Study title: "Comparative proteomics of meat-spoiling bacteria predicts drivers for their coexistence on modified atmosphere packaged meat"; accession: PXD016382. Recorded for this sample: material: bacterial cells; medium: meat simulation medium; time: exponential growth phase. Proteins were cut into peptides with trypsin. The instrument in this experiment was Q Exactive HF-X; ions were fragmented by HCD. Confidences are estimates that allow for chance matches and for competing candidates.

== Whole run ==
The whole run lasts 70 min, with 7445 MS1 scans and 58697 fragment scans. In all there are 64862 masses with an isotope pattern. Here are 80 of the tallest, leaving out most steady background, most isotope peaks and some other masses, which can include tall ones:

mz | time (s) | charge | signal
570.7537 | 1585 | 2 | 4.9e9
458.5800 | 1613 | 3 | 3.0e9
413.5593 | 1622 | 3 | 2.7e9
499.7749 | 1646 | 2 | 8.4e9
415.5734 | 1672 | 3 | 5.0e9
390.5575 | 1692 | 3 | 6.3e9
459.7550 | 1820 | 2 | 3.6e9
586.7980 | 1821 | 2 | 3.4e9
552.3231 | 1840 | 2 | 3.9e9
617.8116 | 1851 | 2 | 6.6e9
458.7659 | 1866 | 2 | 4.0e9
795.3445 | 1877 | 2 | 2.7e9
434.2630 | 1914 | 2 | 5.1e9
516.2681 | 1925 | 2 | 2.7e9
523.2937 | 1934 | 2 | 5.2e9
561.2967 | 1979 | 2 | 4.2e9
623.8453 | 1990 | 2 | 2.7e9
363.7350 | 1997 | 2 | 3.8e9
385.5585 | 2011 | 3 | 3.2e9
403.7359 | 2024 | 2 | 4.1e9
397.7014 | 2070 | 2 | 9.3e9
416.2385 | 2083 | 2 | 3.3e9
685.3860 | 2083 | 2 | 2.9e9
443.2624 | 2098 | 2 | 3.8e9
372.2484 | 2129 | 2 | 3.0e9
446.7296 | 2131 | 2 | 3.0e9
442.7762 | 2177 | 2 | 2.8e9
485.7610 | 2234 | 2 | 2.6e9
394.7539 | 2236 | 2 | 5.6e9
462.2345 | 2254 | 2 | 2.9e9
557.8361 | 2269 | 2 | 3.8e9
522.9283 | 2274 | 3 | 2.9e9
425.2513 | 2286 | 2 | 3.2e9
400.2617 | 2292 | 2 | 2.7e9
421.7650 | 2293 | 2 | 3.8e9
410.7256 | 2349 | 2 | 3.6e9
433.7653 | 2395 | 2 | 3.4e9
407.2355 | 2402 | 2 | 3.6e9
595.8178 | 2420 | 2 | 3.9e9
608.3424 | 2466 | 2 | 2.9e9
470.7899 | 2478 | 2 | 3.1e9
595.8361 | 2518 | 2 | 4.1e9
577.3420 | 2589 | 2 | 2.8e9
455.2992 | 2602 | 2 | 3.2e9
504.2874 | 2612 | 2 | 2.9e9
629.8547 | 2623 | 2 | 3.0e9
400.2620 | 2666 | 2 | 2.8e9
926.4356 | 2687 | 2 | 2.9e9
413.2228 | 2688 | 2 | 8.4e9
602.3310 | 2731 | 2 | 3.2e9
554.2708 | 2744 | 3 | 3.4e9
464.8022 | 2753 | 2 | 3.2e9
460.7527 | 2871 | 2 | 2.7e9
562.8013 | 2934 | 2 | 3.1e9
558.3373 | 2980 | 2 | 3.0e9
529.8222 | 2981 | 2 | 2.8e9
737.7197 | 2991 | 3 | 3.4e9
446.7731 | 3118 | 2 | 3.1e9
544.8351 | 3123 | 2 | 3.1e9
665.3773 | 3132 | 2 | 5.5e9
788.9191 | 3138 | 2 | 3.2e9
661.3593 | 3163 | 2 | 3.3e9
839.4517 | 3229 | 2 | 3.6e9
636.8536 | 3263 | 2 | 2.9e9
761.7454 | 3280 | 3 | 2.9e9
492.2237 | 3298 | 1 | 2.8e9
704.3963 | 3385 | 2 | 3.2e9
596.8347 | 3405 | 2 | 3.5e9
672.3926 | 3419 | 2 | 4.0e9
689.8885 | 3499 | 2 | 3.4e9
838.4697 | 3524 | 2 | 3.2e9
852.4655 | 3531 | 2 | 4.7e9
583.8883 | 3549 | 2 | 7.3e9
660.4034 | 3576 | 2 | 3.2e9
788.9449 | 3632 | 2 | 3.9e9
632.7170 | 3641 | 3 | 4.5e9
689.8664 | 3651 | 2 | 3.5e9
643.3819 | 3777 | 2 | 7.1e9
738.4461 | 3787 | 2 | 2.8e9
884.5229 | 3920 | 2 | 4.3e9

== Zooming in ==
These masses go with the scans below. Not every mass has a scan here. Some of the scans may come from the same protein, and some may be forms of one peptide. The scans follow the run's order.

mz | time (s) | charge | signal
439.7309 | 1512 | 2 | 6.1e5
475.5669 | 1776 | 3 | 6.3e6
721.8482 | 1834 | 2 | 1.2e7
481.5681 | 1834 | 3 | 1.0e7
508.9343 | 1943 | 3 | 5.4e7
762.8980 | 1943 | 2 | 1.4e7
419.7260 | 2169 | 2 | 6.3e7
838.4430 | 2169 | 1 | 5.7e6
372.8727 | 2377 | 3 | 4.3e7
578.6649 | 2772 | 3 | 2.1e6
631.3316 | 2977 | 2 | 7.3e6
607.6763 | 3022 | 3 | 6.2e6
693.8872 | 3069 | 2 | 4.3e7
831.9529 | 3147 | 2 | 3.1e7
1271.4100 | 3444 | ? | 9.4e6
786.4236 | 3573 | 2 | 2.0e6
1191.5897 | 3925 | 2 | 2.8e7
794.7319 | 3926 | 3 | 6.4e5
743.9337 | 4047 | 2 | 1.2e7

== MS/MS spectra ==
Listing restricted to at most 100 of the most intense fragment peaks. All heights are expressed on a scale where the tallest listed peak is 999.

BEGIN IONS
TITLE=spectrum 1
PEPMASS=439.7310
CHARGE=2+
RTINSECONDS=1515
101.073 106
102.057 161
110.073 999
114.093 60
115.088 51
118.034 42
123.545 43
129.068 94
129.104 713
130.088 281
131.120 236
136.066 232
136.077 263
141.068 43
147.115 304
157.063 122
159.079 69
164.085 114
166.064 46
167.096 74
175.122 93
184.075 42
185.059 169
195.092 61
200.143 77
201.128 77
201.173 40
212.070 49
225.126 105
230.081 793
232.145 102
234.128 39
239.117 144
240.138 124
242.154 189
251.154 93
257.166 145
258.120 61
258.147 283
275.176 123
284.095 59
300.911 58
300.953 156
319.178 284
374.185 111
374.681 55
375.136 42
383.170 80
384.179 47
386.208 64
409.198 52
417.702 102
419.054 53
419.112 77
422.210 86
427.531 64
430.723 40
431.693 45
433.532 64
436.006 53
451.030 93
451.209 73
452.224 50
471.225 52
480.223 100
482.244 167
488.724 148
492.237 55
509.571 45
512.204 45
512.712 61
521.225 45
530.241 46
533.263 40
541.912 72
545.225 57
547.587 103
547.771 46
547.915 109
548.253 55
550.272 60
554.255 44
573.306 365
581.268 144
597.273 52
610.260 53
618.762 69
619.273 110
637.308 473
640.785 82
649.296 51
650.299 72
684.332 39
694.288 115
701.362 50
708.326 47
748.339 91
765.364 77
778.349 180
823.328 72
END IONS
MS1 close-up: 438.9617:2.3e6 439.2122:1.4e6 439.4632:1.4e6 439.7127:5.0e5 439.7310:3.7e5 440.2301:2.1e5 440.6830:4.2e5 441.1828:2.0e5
Call: LQSVM[Oxidation]ER (confidence 0.90)
Identified fragments:
ion	m/z
y5	637.308
y5-CH4SO	573.306
b2	242.154
immonium E	102.057
y6-H2O^2+	374.185
immonium Q	101.073
b2-NH3	225.126
y1	175.122
y6-NH3	748.339
y6	765.364
y3	451.209
y4	550.272
parent-H2O^2+	430.723

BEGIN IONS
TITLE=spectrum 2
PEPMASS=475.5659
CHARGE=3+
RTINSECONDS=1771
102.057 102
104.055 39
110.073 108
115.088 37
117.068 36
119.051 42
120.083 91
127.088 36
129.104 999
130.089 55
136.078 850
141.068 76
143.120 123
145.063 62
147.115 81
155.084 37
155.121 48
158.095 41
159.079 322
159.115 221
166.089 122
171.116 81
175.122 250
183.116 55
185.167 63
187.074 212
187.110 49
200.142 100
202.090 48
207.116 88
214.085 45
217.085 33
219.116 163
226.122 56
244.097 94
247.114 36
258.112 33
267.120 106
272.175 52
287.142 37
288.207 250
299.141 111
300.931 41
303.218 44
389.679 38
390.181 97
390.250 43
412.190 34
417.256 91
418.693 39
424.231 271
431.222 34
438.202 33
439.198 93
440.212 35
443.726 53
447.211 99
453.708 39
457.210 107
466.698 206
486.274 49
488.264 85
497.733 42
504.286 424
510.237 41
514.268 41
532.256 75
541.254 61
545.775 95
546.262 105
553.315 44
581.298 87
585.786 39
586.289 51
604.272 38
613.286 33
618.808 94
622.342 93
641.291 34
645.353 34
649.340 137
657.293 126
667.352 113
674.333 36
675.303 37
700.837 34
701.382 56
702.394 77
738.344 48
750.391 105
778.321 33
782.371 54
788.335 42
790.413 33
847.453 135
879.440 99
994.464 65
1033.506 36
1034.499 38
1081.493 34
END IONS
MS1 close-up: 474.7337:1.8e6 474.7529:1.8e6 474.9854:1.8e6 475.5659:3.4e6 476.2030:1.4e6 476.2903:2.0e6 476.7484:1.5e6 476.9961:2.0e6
Call: AKGSSDET[Dehydrated]YSELR (confidence 0.80)
Identified fragments:
ion	m/z
immonium Y	136.078
y4	504.286
y1	175.122
y2	288.207
y5-H2O	649.340
b7-H2O	657.293
y5	667.352
y6	750.391
b6	546.262
immonium E	102.057
b2	200.142
y7	879.440
y10^3+	390.181
b3-H2O^2+	120.083
y3	417.256
b5-H2O^2+	207.116
y8	994.464
y9^2+	541.254
b2-NH3	183.116
y4-H2O	486.274
y8^2+	497.733
y1-NH3	158.095
y11-H2O^2+	604.272
b7	675.303
y7-H2O^2+	431.222
y9	1081.493
y11^2+	613.286

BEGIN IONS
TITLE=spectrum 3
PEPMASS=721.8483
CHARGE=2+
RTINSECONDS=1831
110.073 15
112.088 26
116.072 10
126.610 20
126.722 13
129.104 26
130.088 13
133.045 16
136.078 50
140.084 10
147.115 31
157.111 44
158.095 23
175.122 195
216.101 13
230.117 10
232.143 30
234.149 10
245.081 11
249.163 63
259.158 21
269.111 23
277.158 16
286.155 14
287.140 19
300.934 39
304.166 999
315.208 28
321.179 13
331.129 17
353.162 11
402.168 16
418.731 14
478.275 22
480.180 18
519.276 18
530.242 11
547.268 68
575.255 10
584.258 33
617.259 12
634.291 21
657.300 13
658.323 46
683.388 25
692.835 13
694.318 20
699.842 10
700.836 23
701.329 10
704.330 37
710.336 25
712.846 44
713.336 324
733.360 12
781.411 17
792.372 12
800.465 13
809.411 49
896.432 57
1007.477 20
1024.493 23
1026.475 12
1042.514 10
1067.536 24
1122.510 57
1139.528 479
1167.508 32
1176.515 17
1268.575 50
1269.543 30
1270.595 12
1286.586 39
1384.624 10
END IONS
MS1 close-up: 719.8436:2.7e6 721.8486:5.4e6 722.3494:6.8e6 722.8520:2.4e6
Call: RFNEYVSQDER (confidence 0.98)
Identified fragments:
ion	m/z
y2	304.166
b9	1139.528
parent-NH3^2+	713.336
y1	175.122
b4	547.268
b7	896.432
b9-NH3	1122.510
immonium Y	136.078
b10	1268.575
b6	809.411
y1-H2O	157.111
parent-H2O^2+	712.846
y10	1286.586
y10-NH3	1269.543
immonium R-NH3	112.088
b5	710.336
y1-NH3	158.095
b8	1024.493
y5	634.291
b8-NH3	1007.477
y2-NH3	287.140
a4	519.276
internal SQD	331.129
a6	781.411
y3-NH3	402.168
y2-H2O	286.155
internal SQ	216.101
y6	733.360
y5-NH3	617.259
b6-NH3	792.372
b4-NH3	530.242
internal DE	245.081

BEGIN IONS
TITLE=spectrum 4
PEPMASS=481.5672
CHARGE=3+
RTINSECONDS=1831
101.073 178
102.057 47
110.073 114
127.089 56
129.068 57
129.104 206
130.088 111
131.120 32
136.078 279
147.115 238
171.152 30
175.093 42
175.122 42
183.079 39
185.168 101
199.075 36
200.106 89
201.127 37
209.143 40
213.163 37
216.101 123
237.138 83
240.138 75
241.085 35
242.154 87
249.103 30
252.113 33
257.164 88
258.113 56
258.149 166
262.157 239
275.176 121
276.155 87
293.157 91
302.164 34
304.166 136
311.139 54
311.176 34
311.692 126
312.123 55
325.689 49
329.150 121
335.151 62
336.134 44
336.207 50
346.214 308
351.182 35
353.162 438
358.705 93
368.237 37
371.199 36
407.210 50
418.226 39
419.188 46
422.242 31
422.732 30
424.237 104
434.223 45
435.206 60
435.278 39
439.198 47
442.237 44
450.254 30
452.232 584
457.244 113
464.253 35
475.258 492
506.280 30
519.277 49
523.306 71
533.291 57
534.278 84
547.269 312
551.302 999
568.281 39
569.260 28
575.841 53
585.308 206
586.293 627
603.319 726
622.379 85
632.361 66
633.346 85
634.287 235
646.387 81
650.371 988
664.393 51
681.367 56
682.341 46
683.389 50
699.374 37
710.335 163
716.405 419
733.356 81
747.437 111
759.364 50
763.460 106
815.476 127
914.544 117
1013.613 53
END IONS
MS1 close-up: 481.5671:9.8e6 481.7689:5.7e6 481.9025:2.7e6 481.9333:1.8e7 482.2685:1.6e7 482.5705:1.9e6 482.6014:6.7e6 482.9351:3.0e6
Same neutral mass as scan 3, at another charge and at about the same time. Shared peaks include that scan's b4, b5, y1, y2, y5 and y6.
Call: RFNEYVSQDER (confidence 0.90)
Identified fragments:
ion	m/z
b4	547.269
immonium Y	136.078
y5	634.287
immonium Q	101.073
b5	710.335
y2	304.166
y6	733.356
a4	519.277
immonium E	102.057
a5	682.341
y1	175.122
b3	418.226

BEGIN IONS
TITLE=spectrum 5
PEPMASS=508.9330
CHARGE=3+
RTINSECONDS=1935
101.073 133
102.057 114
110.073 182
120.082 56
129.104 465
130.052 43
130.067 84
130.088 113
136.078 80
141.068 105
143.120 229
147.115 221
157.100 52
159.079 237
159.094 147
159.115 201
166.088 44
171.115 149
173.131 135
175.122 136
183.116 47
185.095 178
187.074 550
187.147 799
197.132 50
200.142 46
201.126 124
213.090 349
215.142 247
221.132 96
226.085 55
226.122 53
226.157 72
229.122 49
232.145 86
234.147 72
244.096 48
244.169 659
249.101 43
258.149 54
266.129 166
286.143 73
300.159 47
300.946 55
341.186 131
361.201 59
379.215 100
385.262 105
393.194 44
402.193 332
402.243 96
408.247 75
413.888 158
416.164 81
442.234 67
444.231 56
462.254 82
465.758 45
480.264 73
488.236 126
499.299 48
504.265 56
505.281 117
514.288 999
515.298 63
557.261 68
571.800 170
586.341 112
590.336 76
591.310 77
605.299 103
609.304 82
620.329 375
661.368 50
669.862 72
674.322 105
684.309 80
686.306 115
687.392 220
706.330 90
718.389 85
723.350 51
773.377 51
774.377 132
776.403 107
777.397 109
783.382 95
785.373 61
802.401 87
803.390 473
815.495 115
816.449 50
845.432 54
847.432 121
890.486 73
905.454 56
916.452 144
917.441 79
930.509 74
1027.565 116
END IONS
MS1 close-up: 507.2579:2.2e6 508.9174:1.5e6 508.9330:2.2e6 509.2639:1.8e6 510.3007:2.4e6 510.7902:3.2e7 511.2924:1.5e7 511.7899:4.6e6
Call: GEVPDPDKTSNPIR (confidence 0.99)
Identified fragments:
ion	m/z
y9^2+	514.288
b2	187.074
y11^2+	620.329
a2	159.079
y6	687.392
y10^2+	571.800
y11^3+	413.888
y1	175.122
internal PDK	341.186
y9-H2O^2+	505.281
y9	1027.565
y7	815.495
immonium E	102.057
y5	586.341
y3	385.262
y7^2+	408.247
y8	930.509
b3	286.143
y12^2+	669.862
internal PDKT	442.234
a3	258.149
y4	499.299
y8^2+	465.758

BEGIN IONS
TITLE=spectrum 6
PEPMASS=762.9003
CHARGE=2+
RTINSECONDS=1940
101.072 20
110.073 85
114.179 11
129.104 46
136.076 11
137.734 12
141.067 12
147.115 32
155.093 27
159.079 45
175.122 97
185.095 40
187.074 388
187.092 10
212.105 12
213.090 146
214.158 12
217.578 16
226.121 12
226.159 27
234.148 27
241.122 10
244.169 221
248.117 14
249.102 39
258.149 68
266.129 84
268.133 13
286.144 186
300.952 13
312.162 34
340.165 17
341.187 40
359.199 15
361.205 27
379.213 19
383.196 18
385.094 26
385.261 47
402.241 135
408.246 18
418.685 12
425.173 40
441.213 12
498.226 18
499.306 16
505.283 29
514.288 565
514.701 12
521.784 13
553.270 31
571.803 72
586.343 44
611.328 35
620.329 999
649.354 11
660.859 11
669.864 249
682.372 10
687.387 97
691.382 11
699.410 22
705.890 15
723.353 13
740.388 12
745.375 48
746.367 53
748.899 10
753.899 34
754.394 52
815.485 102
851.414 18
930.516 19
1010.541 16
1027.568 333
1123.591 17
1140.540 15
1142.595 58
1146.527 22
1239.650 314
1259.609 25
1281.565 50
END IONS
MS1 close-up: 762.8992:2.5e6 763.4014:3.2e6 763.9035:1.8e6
The same neutral mass as scan 5, in a different charge state and at about the same time. The peaks in common include scan 5's y7, y7^2+, y8, y9, y9^2+, y10^2+, y11^2+ and y12^2+.
Call: GEVPDPDKTSNPIR (confidence 0.99)
Identified fragments:
ion	m/z
y11^2+	620.329
y9^2+	514.288
b2	187.074
y9	1027.568
y11	1239.650
y12^2+	669.864
b3	286.144
internal PD	213.090
y7	815.485
y1	175.122
y6	687.387
y10^2+	571.803
a3	258.149
y10	1142.595
parent-H2O^2+ isotope	754.394
y3	385.261
a2	159.079
y5	586.343
internal PDPD	425.173
internal PDK	341.187
internal PD-CO	185.095
y11-H2O^2+	611.328
parent-H2O^2+	753.899
internal VPD	312.162
internal PDPDK	553.270
y9-H2O^2+	505.283
y8	930.516
b4	383.196
b5	498.226
y7^2+	408.246
y9-NH3	1010.541
y4	499.306
b11	1140.540
b3-H2O	268.133
internal NP	212.105
y12-H2O^2+	660.859

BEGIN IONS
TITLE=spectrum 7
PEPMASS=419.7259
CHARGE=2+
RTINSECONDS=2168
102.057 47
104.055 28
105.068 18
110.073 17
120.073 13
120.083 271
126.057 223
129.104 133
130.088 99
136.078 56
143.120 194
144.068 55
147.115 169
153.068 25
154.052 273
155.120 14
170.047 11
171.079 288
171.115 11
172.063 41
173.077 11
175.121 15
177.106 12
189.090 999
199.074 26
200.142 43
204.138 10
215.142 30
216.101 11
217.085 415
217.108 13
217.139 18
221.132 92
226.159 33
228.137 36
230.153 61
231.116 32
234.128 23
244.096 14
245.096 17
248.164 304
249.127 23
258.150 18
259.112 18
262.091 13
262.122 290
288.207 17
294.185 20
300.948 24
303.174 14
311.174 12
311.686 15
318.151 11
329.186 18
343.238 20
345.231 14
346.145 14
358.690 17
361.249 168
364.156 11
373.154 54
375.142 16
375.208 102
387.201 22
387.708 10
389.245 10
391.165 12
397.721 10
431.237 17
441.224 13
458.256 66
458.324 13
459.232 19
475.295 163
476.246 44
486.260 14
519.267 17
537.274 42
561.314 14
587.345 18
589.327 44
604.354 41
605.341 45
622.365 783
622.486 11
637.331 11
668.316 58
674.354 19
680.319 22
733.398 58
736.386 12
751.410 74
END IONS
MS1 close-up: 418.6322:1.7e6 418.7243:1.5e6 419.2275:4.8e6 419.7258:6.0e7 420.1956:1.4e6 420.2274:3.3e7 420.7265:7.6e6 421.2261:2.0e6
Call: SEFNLTK (confidence 0.99)
Identified fragments:
ion	m/z
a2	189.090
y5	622.365
b2	217.085
y2	248.164
internal FN	262.122
immonium F	120.083
y1	147.115
y3	361.249
y4	475.295
y1-H2O	129.104
internal FNL	375.208
y1-NH3	130.088
y6	751.410
y2-H2O	230.153
y6-H2O	733.398
internal EFN-H2O	373.154
immonium E	102.057
y5-NH3	605.341
internal NL-CO	200.142
y5-H2O	604.354
internal NL	228.137
internal LT	215.142
b2-H2O	199.074
internal FN-CO	234.128
y3-H2O	343.238
internal NLT	329.186
y5^2+	311.686
b3-H2O	346.145
y5-NH3^2+	303.174
internal EFN	391.165
internal NLT-H2O	311.174
b3	364.156

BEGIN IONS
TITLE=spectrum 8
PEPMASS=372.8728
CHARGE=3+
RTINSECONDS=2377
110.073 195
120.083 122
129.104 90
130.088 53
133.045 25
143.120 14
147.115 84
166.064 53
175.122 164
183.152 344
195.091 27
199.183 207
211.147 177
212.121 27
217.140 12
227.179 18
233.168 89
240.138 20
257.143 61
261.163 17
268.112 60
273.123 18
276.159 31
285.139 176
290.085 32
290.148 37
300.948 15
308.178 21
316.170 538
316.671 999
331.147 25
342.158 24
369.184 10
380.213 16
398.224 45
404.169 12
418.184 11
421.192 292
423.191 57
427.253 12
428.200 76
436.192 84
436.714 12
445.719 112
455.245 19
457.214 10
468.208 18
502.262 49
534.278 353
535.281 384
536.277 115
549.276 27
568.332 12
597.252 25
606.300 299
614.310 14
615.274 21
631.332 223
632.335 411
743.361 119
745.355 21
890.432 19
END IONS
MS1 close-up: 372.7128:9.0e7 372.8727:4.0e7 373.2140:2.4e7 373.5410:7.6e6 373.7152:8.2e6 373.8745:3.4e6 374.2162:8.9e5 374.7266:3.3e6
Call: LIFHGIC[Carbamidomethyl]EK (confidence 0.99)
Identified fragments:
ion	m/z
y5	606.300
a2	199.183
immonium H	110.073
immonium F	120.083
y6	743.361
y7^2+	445.719
y1-H2O	129.104
y1	147.115
y3	436.192
y1-NH3	130.088
y8^2+	502.262
internal IFH	398.224
y2	276.159
y4	549.276
immonium C(cam)	133.045
internal GIC[Carbamidomethyl]	331.147
internal HGI	308.178
y7	890.432
internal IFHG	455.245
internal HGIC[Carbamidomethyl]	468.208
b2	227.179
y7-H2O^2+	436.714
b5	568.332
y3-H2O	418.184

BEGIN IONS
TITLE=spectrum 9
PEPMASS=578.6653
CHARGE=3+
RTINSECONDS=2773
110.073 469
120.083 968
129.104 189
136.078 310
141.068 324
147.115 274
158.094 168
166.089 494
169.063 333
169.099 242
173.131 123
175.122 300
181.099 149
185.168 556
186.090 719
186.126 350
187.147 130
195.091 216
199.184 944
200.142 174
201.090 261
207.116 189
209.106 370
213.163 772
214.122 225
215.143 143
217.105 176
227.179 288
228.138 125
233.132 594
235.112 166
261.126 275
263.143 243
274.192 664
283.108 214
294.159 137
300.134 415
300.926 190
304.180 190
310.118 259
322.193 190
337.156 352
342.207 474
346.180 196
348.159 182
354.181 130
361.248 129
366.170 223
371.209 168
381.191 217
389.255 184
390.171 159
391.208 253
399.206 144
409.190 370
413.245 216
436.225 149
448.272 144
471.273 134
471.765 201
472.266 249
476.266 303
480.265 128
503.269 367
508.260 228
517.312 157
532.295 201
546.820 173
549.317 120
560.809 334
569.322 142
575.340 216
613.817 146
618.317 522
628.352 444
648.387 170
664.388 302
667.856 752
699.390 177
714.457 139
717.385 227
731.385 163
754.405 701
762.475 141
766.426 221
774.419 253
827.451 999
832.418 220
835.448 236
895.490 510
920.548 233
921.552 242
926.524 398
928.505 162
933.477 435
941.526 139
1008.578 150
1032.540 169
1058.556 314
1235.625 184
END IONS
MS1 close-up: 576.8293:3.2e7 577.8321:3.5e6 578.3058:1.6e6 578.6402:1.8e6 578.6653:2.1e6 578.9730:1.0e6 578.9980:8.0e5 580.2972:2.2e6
Call: IIPAIGHVTTIDNDVR (confidence 0.90)
Identified fragments:
ion	m/z
a2	199.184
y14^2+	754.405
y2	274.192
immonium H	110.073
y8	933.477
y4	503.269
b13-H2O^2+	664.388
y1	175.122
b2	227.179
y9-NH3^2+	508.260
y7	832.418
y9	1032.540
y1-NH3	158.094
y3-H2O	371.209
y6	731.385
y11^2+	613.817

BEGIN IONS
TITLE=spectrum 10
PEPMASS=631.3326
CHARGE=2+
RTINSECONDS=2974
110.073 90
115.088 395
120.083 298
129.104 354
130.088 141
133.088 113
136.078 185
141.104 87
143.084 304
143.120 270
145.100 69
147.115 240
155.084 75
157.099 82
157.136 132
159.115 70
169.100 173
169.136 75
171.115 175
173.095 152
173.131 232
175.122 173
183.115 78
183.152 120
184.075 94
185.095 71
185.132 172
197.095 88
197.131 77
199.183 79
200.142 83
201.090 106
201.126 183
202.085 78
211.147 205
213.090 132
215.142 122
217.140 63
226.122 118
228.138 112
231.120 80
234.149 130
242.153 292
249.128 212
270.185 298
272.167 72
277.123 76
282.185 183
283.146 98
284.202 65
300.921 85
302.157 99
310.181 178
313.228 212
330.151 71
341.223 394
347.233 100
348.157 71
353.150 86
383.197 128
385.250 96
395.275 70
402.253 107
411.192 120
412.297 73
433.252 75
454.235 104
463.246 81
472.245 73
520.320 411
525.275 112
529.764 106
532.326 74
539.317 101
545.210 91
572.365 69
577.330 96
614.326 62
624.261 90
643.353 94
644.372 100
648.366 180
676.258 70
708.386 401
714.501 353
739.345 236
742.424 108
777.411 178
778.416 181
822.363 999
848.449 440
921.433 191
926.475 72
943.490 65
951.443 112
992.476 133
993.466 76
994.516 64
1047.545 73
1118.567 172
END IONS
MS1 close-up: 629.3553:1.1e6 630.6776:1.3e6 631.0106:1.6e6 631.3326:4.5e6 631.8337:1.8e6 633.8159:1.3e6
Call: unassigned

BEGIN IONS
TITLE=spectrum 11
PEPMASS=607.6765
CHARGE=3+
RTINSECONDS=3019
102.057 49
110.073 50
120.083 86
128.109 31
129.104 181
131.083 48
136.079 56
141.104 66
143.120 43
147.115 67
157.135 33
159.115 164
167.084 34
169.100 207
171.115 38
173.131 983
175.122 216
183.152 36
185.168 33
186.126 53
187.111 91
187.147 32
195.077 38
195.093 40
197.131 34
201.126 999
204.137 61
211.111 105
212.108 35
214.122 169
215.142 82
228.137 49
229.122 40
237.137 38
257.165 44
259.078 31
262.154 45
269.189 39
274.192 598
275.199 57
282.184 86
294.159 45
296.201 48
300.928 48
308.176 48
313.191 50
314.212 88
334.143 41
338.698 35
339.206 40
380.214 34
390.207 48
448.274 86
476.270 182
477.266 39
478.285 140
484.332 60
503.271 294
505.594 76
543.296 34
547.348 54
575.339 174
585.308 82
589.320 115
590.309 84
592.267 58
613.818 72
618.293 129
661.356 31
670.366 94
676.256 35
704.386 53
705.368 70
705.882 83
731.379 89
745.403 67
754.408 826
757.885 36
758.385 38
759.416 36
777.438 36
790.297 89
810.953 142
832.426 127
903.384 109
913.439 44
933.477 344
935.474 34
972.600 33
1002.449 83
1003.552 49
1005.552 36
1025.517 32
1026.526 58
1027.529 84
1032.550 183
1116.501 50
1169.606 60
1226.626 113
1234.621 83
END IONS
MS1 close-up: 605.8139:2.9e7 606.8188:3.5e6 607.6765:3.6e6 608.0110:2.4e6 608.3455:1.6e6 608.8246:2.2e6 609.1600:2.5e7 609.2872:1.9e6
Relative to scan 9, this peptide measures about 87.03 Da heavier. The peaks in common include scan 9's y1, y2, y6, y7, y8, y9, y11^2+ and y14^2+. Moved by the same mass: that scan's b2 to 314.212 (b3 here).
Call: SIIPAIGHVTTIDNDVR (confidence 0.99)
Identified fragments:
ion	m/z
b2	201.126
a2	173.131
y14^2+	754.408
y2	274.192
y8	933.477
y14^3+	503.271
y1	175.122
internal PA	169.100
y9	1032.550
internal PAIGH	476.270
internal PAIGHV	575.339
y15^2+	810.953
y5	618.293
y7	832.426
y11	1226.626
y12^2+	670.366
y6	731.379
b3	314.212
internal IPA	282.184
y13^2+	705.882
y10^2+	585.308
internal TI	215.142
y11^2+	613.818
y14-H2O^2+	745.403
internal PA-CO	141.104
y10	1169.606
immonium H	110.073
b3-H2O	296.201
internal IGH	308.176
internal GHV	294.159
y2-NH3	257.165
internal IG-CO	143.120
internal PAIG	339.206
internal GH	195.093
internal ID	229.122
internal IG	171.115
internal HV	237.137
internal TI-H2O	197.131
internal TI-CO	187.147
y12-H2O^2+	661.356

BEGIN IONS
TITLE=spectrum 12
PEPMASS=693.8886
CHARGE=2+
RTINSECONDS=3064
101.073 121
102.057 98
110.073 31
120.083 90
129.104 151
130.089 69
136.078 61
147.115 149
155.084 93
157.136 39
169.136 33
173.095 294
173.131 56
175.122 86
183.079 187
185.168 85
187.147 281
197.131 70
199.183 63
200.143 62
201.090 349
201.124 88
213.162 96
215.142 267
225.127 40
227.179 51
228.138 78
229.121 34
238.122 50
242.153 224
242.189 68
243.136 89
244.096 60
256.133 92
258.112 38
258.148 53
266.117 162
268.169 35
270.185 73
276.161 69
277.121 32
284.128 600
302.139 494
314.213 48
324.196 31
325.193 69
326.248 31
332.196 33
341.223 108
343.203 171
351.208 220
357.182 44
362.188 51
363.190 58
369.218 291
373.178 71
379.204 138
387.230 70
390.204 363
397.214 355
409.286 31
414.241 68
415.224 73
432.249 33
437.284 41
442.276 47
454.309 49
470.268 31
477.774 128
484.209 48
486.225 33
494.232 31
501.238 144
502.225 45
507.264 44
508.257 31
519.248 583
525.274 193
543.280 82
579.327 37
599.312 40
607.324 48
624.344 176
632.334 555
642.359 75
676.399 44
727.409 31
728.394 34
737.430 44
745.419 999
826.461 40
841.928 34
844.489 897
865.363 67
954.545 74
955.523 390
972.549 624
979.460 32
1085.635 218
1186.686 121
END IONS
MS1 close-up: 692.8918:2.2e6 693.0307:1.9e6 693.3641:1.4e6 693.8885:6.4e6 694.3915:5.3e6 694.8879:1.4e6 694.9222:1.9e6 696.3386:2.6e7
Call: EATLQVLIENEK (confidence 0.99)
Identified fragments:
ion	m/z
y6	745.419
y7	844.489
y8	972.549
b3-H2O	284.128
y4	519.248
y5	632.334
b3	302.139
y8-NH3	955.523
y3	390.204
b4-H2O	397.214
b2	201.090
a2	173.095
internal TL-CO	187.147
internal TL	215.142
internal LQ	242.153
y9	1085.635
b5-H2O	525.274
b2-H2O	183.079
b6-H2O	624.344
internal TLQ	343.203
y1-H2O	129.104
y1	147.115
y4-H2O	501.238
y8-H2O^2+	477.774
y10	1186.686
immonium Q	101.073
internal LQV	341.223
a1	102.057
internal VL	213.162
internal IE	243.136
internal VL-CO	185.168
b5	543.280
internal QV	228.138
b6	642.359
y8-H2O	954.545
b4	415.224
y3-NH3	373.178
internal TL-H2O	197.131
a4	387.230
internal TLQ-H2O	325.193
y2	276.161
y1-NH3	130.089
internal ATLQ	414.241
internal LI-CO	199.183
internal QV-CO	200.143
internal EN	244.096
y2-H2O	258.148
internal LI	227.179
internal LQVL	454.309
y4-NH3	502.225
internal IEN	357.182
b7-H2O	737.430
internal IE-H2O	225.127
y6-NH3	728.394
internal IENE	486.225
internal VLI	326.248
internal LIEN	470.268
y6-H2O	727.409

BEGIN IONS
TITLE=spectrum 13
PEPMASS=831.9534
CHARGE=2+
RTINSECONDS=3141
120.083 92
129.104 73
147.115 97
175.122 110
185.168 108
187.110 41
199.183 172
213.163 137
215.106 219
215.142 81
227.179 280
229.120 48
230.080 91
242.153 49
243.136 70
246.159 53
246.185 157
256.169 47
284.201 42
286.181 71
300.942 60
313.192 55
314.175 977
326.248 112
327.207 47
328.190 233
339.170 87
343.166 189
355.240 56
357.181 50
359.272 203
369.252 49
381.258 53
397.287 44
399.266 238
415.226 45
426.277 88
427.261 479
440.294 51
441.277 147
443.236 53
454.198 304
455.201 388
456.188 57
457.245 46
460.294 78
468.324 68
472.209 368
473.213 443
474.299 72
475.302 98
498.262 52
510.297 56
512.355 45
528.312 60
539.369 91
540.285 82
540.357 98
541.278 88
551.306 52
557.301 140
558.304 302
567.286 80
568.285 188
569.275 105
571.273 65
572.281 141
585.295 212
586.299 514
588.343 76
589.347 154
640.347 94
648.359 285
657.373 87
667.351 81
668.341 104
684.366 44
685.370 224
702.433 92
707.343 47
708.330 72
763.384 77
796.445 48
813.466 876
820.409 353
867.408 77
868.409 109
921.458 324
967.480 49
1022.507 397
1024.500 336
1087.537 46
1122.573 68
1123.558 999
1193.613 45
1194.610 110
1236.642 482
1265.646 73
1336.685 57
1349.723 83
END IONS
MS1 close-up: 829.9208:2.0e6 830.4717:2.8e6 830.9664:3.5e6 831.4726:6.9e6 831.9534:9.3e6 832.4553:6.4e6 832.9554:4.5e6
Call: VDVIITTTGDGMTLAR (confidence 0.99)
Identified fragments:
ion	m/z
y11	1123.558
b3	314.175
y12	1236.642
b4	427.261
y10	1022.507
y8	820.409
y9	921.458
y6	648.359
a4	399.266
internal DVI	328.190
b2	215.106
internal DVII	441.277
y1	175.122
internal GDG	230.080
y13	1349.723
y4	460.294
y7	763.384
a3	286.181
y2	246.159
a2	187.110
Likely co-fragmented peptide: LLVAAAVGVSNDTFQR/2 at m/z 830.97, with b2 227.179, b3 326.248, b4 397.287, b5 468.324, y7 867.408, y10 1122.573, y11 1193.613

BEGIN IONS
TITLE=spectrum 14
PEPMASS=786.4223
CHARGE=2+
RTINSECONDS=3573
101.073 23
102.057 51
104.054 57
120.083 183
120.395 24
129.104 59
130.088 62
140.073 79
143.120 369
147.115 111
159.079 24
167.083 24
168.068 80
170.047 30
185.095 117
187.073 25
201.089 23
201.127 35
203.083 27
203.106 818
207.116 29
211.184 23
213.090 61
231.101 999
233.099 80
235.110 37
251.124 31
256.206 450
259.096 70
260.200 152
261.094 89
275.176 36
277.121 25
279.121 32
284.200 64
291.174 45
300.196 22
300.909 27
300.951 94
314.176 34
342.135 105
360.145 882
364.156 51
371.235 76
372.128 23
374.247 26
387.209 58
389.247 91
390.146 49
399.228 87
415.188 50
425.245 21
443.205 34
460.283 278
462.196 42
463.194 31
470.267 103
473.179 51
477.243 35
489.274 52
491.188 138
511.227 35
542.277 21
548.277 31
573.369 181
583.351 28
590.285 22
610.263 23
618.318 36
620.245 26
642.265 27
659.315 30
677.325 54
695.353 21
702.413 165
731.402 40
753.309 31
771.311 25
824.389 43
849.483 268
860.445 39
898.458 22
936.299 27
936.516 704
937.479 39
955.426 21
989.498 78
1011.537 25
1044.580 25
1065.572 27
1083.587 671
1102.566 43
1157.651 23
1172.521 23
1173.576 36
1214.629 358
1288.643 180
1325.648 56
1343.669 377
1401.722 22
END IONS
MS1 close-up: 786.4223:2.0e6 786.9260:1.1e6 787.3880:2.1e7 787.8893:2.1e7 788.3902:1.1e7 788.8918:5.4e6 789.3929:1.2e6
Call: [Carbamidomethyl]-LIDALEELEDVQK (confidence 0.85)
Identified fragments:
ion	m/z
b8-H2O	936.516
b9	1083.587
a2	256.206
a1	143.120
y11	1288.643
y1	147.115
b4	470.267
b3	399.228
y8	989.498
a3	371.235
b2	284.200
y1-NH3	130.088
y1-H2O	129.104
y4	489.274
immonium E	102.057
y9	1102.566
y6	731.402
y7	860.445
y2	275.176
y5	618.318
internal ALE	314.176
b5	583.351
b9-H2O	1065.572
y3	374.247
immonium Q	101.073
y12	1401.722

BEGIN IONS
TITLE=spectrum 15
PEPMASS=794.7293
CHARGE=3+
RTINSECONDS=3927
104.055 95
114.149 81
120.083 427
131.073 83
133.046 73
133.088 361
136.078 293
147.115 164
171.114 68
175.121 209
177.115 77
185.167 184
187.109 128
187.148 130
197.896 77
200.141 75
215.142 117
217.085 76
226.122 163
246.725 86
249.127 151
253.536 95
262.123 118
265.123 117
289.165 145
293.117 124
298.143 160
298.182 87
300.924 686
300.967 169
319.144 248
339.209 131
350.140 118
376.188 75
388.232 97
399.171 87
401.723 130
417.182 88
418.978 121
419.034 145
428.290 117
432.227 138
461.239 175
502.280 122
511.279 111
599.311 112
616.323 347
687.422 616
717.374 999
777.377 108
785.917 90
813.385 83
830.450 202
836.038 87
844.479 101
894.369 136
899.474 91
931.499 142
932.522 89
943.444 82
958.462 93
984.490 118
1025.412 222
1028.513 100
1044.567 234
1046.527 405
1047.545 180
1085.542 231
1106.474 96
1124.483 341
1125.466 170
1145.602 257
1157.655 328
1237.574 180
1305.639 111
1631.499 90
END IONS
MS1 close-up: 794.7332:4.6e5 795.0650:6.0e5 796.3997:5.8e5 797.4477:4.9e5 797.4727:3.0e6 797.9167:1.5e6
Call: YEGFGPN[Deamidated]GAMVIVDTLTNNVNR (confidence 0.90)
Identified fragments:
ion	m/z
y6	717.374
immonium F	120.083
y9	1046.527
y5	616.323
b11	1124.483
immonium Y	136.078
y10	1145.602
b10	1025.412
y1	175.121
y7	830.450
b12	1237.574
y2	289.165
y8	931.499
b9	894.369
b2	293.117
y4	502.280
internal GFG	262.123
b3	350.140
a2	265.123
y9-H2O	1028.513
y3	388.232
b11-H2O	1106.474
immonium M	104.055
internal FGPN[Deamidated]	417.182

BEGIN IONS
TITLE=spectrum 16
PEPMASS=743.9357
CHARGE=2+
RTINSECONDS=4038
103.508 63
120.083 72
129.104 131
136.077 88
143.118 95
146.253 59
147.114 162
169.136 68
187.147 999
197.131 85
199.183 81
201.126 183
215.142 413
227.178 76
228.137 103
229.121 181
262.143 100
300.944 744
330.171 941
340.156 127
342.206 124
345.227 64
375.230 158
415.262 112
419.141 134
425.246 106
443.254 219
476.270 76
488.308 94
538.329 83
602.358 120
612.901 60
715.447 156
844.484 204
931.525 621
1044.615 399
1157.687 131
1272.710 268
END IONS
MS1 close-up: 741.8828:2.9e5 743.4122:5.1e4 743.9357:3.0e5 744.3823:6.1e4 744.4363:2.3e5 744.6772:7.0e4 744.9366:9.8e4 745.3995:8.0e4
Call: TLDLLSELNILDK (confidence 0.99)
Identified fragments:
ion	m/z
a2	187.147
b3	330.171
y8	931.525
b2	215.142
y9	1044.615
y11	1272.710
b4	443.254
y7	844.484
internal LS	201.126
internal LD	229.121
y1	147.114
y3	375.230
y6	715.447
y10	1157.687
y1-H2O	129.104
internal LDL	342.206
y5	602.358
a4	415.262
b4-H2O	425.246
internal LN	228.137
y2	262.143
y4	488.308
b2-H2O	197.131
b5-H2O	538.329
internal LL-CO	199.183
internal LL	227.178

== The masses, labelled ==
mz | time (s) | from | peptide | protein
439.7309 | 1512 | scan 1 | LQSVM[Oxidation]ER | Probable transcriptional regulatory protein BTBSAS_20171 (A0A2X0RQ60)
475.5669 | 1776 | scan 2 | AKGSSDET[Dehydrated]YSELR (uncertain) | Probable transcriptional regulatory protein BTBSAS_20171 (A0A2X0RQ60), if the peptide is right
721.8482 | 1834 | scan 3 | RFNEYVSQDER | Methyltransferase (A0A291KD83)
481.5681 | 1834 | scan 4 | RFNEYVSQDER | Methyltransferase (A0A291KD83)
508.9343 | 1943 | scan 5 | GEVPDPDKTSNPIR | Methyltransferase (A0A291KD83)
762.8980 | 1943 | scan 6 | GEVPDPDKTSNPIR | Methyltransferase (A0A291KD83)
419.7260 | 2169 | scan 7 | SEFNLTK | Methyltransferase (A0A291KD83)
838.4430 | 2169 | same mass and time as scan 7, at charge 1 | SEFNLTK | Methyltransferase (A0A291KD83)
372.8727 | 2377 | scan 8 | LIFHGIC[Carbamidomethyl]EK | fur
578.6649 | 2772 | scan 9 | IIPAIGHVTTIDNDVR | Methyltransferase (A0A291KD83)
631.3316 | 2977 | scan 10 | unassigned | -
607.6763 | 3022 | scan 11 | SIIPAIGHVTTIDNDVR | Methyltransferase (A0A291KD83)
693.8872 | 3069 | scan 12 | EATLQVLIENEK | fur
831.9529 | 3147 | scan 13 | VDVIITTTGDGMTLAR | Methyltransferase (A0A291KD83)
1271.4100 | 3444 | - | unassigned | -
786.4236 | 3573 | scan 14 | [Carbamidomethyl]-LIDALEELEDVQK | Probable transcriptional regulatory protein BTBSAS_20171 (A0A2X0RQ60)
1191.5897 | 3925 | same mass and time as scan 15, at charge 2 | YEGFGPN[Deamidated]GAMVIVDTLTNNVNR | Probable transcriptional regulatory protein BTBSAS_20171 (A0A2X0RQ60)
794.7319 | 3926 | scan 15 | YEGFGPN[Deamidated]GAMVIVDTLTNNVNR | Probable transcriptional regulatory protein BTBSAS_20171 (A0A2X0RQ60)
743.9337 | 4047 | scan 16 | TLDLLSELNILDK | fur

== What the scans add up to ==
- Scans 1, 14 and 15: 3 peptides of Probable transcriptional regulatory protein BTBSAS_20171 (BTBSAS_20171, A0A2X0RQ60). These scans cover residues 47-53, 84-105 and 218-230 of its 239 residues. Scan 2 may belong here too.
- Scans 3, 4, 5, 6, 7, 9, 11 and 13: 6 peptides of Methyltransferase (CNY62_01220, A0A291KD83). These scans cover residues 5-11, 78-94, 171-184 and 188-214 of its 216 residues.
- Scans 8, 12 and 16: 3 peptides of Transcriptional regulator for iron transport and metabolism (fur, A0A1D2LIJ0). These scans cover residues 24-35, 62-74 and 134-142 of its 147 residues.